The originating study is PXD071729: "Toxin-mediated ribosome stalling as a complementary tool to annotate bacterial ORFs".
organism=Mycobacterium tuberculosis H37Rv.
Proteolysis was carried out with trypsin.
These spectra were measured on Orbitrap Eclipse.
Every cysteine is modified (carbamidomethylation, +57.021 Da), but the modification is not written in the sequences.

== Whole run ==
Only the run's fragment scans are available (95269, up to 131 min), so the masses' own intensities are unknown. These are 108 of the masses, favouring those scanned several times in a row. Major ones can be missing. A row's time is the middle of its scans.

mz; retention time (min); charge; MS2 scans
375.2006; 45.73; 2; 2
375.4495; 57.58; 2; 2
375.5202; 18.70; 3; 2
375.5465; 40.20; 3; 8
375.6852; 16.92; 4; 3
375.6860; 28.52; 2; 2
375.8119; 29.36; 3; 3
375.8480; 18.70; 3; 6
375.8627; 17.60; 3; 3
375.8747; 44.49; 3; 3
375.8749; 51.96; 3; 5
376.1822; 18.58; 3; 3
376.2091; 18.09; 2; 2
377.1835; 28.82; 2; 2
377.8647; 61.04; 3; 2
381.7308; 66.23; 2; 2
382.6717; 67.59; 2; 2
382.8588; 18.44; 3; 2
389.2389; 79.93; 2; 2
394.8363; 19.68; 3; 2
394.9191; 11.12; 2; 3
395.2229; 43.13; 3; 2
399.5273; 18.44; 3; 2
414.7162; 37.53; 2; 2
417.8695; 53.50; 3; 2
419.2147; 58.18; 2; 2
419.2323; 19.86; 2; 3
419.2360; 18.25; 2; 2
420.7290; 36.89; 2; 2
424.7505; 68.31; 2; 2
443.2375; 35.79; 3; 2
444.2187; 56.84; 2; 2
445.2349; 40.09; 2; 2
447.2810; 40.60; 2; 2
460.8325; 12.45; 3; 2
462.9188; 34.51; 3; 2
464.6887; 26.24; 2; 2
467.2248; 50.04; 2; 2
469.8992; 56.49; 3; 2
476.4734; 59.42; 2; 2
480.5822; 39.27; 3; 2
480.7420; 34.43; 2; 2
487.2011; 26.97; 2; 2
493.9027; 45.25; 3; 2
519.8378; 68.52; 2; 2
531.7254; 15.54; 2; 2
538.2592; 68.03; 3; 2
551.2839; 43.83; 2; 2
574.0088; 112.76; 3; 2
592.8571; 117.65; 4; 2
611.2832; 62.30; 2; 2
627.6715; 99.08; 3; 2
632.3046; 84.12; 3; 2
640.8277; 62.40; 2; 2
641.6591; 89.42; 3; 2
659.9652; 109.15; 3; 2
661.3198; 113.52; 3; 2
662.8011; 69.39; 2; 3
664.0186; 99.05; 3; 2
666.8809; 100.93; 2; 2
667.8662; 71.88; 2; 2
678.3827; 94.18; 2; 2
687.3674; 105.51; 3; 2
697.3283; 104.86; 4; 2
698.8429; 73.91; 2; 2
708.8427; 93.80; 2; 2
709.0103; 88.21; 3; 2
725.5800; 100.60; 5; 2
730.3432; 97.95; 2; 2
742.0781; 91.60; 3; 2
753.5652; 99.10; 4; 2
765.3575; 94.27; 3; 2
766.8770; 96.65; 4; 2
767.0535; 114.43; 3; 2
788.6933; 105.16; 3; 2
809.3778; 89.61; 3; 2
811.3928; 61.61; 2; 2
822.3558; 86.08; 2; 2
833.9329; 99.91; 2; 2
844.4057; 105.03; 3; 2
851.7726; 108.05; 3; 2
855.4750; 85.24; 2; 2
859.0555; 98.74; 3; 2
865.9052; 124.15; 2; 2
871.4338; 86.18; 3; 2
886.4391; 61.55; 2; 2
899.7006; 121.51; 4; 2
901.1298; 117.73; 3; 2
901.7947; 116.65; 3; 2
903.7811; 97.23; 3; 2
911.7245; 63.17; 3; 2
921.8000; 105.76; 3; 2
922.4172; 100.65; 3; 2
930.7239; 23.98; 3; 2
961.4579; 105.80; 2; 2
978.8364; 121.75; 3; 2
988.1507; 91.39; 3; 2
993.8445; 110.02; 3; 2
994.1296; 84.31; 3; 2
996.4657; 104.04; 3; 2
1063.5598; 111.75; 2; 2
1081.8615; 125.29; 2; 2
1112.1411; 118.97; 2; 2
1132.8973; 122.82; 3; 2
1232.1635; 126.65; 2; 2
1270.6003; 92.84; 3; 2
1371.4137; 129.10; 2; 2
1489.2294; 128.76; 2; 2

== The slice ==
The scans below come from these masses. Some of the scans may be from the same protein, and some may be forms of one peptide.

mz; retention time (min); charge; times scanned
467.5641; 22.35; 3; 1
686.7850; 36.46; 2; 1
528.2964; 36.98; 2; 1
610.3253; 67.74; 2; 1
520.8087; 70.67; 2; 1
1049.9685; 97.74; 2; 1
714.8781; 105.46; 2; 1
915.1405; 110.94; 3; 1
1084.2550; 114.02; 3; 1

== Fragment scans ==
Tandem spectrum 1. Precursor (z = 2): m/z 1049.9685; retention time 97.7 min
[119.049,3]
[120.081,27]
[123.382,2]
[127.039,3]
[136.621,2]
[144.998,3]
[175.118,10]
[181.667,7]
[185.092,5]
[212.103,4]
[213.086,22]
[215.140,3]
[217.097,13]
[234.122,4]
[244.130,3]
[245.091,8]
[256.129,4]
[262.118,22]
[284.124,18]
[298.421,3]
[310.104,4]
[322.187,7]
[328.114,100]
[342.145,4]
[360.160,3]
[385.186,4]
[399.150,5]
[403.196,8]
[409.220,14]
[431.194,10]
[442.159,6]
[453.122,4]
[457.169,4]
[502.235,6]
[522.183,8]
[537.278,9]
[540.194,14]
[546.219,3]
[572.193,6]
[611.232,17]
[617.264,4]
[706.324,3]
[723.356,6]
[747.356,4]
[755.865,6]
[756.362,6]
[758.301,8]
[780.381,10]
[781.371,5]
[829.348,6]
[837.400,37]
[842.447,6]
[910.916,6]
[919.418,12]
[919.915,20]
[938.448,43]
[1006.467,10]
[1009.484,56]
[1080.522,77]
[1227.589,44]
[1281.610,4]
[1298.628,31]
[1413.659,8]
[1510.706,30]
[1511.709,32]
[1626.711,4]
Sequence: FNPDDPDAFAATGGWQSFR (99%)
Source protein: succinate dehydrogenase (sdhB, O53371)
Peak assignments:
ion	m/z
y1	175.118
y2	322.187
y3	409.220
y4	537.278
y5	723.356
y6	780.381
y7	837.400
y8	938.448
y9	1009.484
y10	1080.522
y11	1227.589
y12	1298.628
y13	1413.659
y14	1510.706
y17 2+	919.418
b2	262.118
y5-NH3	706.324
y12-NH3	1281.610
b2-NH3	245.091
b3-NH3	342.145
b4-NH3	457.169
b5-NH3	572.193
a2	234.122
internal-PD-CO	185.092
internal-NP	212.103
internal-PD	213.086
internal-AAT	244.130
internal-PDA	284.124
internal-PDD	328.114
internal-DPDA	399.150
internal-PDAF	431.194
internal-NPDD	442.159
internal-PDDPD	540.194
internal-PDDPDA	611.232
immonium F	120.081
y17 2+ isotope	919.915
y14 isotope	1511.709

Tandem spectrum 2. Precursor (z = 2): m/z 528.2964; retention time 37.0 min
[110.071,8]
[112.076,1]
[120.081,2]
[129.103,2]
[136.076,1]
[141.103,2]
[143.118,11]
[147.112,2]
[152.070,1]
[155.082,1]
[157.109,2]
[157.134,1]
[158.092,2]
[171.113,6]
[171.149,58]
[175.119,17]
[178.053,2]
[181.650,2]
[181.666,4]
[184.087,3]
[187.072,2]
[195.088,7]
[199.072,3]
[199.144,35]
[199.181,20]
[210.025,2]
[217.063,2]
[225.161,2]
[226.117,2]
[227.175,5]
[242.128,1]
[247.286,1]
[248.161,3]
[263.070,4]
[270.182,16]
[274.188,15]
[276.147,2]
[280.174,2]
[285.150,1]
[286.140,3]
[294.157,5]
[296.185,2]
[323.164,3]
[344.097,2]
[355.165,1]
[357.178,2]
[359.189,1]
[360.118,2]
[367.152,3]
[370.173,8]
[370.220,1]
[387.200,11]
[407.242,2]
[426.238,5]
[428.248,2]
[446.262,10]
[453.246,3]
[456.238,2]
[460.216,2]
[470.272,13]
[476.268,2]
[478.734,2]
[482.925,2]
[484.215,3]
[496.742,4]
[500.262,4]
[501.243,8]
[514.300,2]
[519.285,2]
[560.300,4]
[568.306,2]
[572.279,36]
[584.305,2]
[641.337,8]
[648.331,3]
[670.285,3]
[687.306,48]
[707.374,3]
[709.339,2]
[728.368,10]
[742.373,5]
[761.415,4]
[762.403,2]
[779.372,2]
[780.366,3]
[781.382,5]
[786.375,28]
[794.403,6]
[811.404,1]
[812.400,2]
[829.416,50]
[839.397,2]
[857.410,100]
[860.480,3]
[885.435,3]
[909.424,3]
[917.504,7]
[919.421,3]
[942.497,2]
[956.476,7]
Sequence: LITSGNPPTR (99%)
Source protein: succinate dehydrogenase (sdhB, O53371)
Peak assignments:
ion	m/z
y1	175.119
y4	470.272
y6	641.337
y7	728.368
y8	829.416
y9	942.497
b2	227.175
y1-H2O	157.109
y1-NH3	158.092
y4-NH3	453.246
y8-H2O	811.404
b6-H2O	568.306
a2	199.181
p-H2O 2+	519.285

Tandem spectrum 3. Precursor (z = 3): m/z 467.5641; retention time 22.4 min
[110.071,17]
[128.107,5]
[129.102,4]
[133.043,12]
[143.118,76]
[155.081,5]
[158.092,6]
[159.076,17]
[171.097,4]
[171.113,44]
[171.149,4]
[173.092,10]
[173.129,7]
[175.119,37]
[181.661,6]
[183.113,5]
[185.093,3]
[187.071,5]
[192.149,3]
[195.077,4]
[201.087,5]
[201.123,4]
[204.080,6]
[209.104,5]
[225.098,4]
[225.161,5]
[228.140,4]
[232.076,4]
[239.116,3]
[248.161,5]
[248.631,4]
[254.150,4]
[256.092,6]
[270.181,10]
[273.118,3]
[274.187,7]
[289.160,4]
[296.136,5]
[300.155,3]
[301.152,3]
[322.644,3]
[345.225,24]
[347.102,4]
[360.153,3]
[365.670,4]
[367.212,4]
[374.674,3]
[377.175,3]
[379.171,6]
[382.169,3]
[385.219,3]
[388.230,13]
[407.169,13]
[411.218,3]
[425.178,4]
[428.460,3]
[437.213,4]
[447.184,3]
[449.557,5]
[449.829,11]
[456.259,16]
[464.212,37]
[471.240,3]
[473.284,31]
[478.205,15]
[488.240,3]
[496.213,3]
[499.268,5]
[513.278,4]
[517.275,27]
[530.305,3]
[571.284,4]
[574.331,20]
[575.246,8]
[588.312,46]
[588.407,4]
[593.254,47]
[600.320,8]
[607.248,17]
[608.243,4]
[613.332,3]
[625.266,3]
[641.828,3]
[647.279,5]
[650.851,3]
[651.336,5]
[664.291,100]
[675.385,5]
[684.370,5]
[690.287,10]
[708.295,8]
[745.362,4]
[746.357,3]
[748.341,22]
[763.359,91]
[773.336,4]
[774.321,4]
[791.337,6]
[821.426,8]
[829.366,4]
Sequence: EASHAETTTQAVR (99%)
Source protein: Antitoxin MazE7 (mazE7, P9WJ85)
Peak assignments:
ion	m/z
y1	175.119
y2	274.187
y3	345.225
y4	473.284
y5	574.331
y6	675.385
b2	201.087
b4	425.178
b5	496.213
b6	625.266
y1-NH3	158.092
y4-NH3	456.259
b4-H2O	407.169
b5-H2O	478.205
b6-H2O	607.248
b7-H2O	708.295
a2	173.092
internal-ASH	296.136
internal-TQA	301.152
immonium H	110.071
Apparently also in the isolation window: DACAEVNR (2+), giving b2 187.071, y2 289.160, b3 347.102, y3 388.230, y4 517.275, y5 588.312, y6 748.341

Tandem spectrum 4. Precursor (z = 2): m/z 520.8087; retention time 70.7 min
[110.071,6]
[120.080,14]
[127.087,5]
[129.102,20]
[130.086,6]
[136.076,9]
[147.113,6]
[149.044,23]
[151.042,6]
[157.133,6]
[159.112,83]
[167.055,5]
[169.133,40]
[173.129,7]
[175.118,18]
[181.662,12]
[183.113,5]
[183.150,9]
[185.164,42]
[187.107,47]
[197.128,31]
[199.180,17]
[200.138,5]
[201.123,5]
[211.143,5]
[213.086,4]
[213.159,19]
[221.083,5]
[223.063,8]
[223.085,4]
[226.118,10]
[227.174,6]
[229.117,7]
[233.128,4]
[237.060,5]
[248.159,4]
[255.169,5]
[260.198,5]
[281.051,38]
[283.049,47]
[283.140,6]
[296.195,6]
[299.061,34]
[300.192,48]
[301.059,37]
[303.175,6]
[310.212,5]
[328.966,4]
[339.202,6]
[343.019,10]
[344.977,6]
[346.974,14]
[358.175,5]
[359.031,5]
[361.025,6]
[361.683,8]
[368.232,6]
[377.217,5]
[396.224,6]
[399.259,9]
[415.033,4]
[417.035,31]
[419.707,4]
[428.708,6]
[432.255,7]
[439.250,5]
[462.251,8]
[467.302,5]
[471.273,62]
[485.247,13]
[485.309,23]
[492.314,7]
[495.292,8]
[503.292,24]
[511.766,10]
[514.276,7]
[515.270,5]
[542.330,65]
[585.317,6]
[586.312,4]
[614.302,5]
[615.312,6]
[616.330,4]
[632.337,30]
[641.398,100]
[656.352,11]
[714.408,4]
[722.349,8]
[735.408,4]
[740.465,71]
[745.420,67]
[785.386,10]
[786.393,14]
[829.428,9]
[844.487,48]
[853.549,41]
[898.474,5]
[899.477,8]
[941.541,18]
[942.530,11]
Sequence: VPVLESLQR (99%)
Source protein: Probable arabinosyltransferase A (embA, P9WNL9)
Peak assignments:
ion	m/z
y1	175.118
y2	303.175
y4	503.292
y5	632.337
y6	745.420
y7	844.487
y8	941.541
y8 2+	471.273
b2	197.128
b3	296.195
y5-NH3	615.312
a2	169.133
internal-PVL	310.212
Apparently also in the isolation window: SVIVVGPQLK (2+), giving y1 147.113, b2 187.107, y2 260.198, b3 300.192, b4 399.259, y4 485.309, y5 542.330, y6 641.398, y7 740.465, y8 853.549

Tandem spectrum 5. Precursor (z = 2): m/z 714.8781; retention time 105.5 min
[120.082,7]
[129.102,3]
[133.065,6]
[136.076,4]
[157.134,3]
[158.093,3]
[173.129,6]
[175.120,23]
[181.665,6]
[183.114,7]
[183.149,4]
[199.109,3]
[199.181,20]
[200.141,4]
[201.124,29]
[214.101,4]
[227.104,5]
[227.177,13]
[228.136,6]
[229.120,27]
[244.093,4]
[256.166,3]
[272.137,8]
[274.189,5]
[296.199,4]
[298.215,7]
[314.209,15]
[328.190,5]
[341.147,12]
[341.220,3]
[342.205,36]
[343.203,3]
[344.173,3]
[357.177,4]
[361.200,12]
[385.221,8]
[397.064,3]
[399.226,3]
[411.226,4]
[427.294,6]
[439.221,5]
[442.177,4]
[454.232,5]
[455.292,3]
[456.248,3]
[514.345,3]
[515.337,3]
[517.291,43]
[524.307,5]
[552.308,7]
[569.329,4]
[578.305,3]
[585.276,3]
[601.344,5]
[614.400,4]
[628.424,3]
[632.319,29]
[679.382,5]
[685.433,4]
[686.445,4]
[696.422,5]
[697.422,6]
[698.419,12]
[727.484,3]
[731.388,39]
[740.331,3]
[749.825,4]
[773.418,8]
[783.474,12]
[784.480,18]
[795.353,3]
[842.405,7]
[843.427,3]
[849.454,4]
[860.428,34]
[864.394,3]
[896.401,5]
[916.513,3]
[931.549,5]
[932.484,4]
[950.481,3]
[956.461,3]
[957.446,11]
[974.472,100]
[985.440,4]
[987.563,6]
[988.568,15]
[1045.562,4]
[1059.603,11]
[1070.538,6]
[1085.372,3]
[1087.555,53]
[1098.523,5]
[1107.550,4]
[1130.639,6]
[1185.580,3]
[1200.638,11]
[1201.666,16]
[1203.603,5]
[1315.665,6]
Sequence: LDILNEVDGVWR (99%)
Source protein: succinate dehydrogenase (sdhB, O53371)
Peak assignments:
ion	m/z
y1	175.120
y2	361.200
y4	517.291
y5	632.319
y6	731.388
y7	860.428
y8	974.472
y9	1087.555
y10	1200.638
y11	1315.665
b2	229.120
b3	342.205
b4	455.292
b5	569.329
y1-NH3	158.093
y2-NH3	344.173
y8-H2O	956.461
y8-NH3	957.446
y9-NH3	1070.538
b5-NH3	552.308
a2	201.124
a3	314.209
a4	427.294
internal-IL-CO	199.181
internal-LN-CO	200.141
internal-IL	227.177
internal-LN	228.136
internal-NE	244.093
internal-ILN	341.220
internal-LNE	357.177
internal-DILN	456.248

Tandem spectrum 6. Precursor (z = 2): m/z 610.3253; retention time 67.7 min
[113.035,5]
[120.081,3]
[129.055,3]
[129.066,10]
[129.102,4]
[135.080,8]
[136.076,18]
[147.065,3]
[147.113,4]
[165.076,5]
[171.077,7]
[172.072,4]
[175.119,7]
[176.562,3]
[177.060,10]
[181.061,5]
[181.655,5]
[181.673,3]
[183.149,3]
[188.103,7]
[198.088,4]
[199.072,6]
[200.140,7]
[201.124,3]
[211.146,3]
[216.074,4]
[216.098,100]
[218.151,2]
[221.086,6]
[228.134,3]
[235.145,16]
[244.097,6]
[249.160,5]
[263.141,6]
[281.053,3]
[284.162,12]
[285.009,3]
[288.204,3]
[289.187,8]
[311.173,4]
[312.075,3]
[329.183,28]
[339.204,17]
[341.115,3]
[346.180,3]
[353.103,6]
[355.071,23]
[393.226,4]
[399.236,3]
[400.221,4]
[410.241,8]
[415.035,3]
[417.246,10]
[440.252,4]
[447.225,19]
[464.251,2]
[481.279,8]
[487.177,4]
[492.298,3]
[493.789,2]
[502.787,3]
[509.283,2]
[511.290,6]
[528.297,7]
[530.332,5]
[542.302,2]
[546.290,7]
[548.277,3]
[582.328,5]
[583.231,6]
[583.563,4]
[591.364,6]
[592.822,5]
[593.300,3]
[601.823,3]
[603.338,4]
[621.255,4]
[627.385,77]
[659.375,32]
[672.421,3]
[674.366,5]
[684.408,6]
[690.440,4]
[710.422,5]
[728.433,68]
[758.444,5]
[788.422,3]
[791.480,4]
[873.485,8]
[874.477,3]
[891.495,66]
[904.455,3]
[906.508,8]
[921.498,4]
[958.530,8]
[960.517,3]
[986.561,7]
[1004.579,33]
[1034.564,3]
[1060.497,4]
Sequence: ANQDTVVVAFR (90%)
Source protein: Probable arabinosyltransferase A (embA, P9WNL9)
Peak assignments:
ion	m/z
y1	175.119
y3	393.226
y4	492.298
y5	591.364
y6	690.440
y7	791.480
y8	906.508
y9	1034.564
immonium F	120.081
Apparently also in the isolation window: TNLYTPLQAAK (2+), giving y1 147.113, b2 216.098, y2 218.151, y3 289.187, b3 329.183, y4 417.246, y5 530.332, y6 627.385, y7 728.433, y8 891.495, y9 1004.579

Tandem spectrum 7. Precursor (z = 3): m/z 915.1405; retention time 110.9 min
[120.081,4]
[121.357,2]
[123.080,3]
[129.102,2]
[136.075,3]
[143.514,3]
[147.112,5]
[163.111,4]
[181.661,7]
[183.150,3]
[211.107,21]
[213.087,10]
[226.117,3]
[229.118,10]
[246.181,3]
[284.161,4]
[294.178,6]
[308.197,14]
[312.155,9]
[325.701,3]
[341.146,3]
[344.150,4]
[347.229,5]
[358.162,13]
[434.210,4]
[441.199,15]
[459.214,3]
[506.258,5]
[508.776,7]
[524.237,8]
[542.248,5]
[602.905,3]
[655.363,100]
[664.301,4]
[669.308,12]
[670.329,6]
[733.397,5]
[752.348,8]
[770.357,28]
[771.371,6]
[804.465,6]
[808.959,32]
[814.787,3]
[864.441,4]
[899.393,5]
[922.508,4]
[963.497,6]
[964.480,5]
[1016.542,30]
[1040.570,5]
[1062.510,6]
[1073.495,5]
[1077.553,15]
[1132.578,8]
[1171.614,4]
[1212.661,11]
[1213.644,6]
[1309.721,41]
Sequence: [Acetyl]-SVEPDVETLDPPLPPVPDGAVMVTVK (85%)
Source protein: succinate dehydrogenase (sdhB, O53371)
Peak assignments:
ion	m/z
y1	147.112
y2	246.181
y3	347.229
y8	804.465
y10	1016.542
y10 2+	508.776
y12	1212.661
y13	1309.721
y13 2+	655.363
y16 2+	808.959
b2	229.118
b3	358.162
b6	669.308
b8	899.393
y1-H2O	129.102
b2-H2O	211.107
internal-PD	213.087
internal-PPL	308.197
internal-PDV	312.155
internal-PDGA	341.146
internal-VEPD	441.199
internal-PPVPD	506.258
internal-PDVET	542.248

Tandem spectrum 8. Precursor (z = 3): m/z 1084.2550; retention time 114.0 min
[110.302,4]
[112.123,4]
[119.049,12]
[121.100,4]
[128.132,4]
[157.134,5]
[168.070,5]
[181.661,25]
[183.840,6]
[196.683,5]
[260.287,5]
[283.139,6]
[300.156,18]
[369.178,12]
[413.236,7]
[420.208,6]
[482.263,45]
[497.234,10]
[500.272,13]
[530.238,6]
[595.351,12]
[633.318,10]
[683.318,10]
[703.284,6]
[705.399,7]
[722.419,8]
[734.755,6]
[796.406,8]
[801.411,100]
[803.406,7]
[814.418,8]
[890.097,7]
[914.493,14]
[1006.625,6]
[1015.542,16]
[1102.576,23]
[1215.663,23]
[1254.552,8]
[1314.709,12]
Sequence: ALDISIPCSAIATLPANGGLVLSTLPAGGVDTGK with an M+1 precursor (85%)
Source protein: Probable arabinosyltransferase A (embA, P9WNL9)
Peak assignments:
ion	m/z
y4	420.208
y7	633.318
y9	801.411
y10	914.493
y11	1015.542
y12	1102.576
y13	1215.663
y14	1314.709
b3	300.156
b4	413.236
b5	500.272
y15-H2O 2+	705.399
b5-H2O	482.263
b6-H2O	595.351
a2	157.134
internal-PAN	283.139
internal-PAGGVD	497.234

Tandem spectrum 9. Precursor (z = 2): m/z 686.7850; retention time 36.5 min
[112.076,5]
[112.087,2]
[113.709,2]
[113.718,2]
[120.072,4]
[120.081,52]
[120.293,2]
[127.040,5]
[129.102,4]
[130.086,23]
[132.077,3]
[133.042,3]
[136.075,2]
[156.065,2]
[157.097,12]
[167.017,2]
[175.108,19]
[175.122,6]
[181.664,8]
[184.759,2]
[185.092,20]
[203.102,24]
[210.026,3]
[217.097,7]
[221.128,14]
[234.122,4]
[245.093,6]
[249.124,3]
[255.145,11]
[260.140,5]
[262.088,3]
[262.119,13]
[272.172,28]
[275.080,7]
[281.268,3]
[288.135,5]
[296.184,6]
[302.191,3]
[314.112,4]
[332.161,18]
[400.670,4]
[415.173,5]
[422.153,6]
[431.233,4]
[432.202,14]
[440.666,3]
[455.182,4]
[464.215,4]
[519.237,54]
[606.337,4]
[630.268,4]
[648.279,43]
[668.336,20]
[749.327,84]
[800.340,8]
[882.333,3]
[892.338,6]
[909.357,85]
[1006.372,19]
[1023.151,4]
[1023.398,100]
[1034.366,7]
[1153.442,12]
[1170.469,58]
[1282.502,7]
Sequence: TTFNCTESCPR (99%)
Source protein: succinate dehydrogenase (sdhB, O53371)
Peak assignments:
ion	m/z
y1	175.122
y2	272.172
y3	432.202
y4	519.237
y5	648.279
y6	749.327
y7	909.357
y7 2+	455.182
y8	1023.398
y9	1170.469
b2	203.102
b4	464.215
y2-NH3	255.145
y3-NH3	415.173
y5-H2O	630.268
y7-NH3	892.338
y8-NH3	1006.372
y9-NH3	1153.442
b2-H2O	185.092
b3-H2O	332.161
a2	175.108
internal-TF-CO	221.128
internal-FN-CO	234.122
internal-TF	249.124
internal-CT	262.088
internal-FN	262.119
internal-NC	275.080
internal-FNC	422.153
immonium R-NH3	112.087
immonium F	120.081
immonium C(cam)	133.042

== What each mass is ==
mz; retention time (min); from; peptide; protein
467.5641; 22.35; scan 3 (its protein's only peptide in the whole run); EASHAETTTQAVR; mazE7 (rests on one peptide)
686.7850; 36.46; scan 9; TTFNCTESCPR; sdhB
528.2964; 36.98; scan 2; LITSGNPPTR; sdhB
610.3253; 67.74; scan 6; ANQDTVVVAFR; embA
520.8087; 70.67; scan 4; VPVLESLQR; embA
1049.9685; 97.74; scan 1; FNPDDPDAFAATGGWQSFR; sdhB
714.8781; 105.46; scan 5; LDILNEVDGVWR; sdhB
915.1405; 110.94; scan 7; [Acetyl]-SVEPDVETLDPPLPPVPDGAVMVTVK; sdhB
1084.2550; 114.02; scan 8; ALDISIPCSAIATLPANGGLVLSTLPAGGVDTGK with an M+1 precursor; embA

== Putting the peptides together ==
- Scans 1, 2, 5, 7 and 9: 5 peptides of succinate dehydrogenase (sdhB, O53371). These scans cover residues 2-27, 31-49, 149-158, 220-231 and 234-244 of its 263 residues.
- Scans 4, 6 and 8: 3 peptides of Probable arabinosyltransferase A (embA, P9WNL9). These scans cover residues 69-102, 109-119 and 961-969 of its 1094 residues.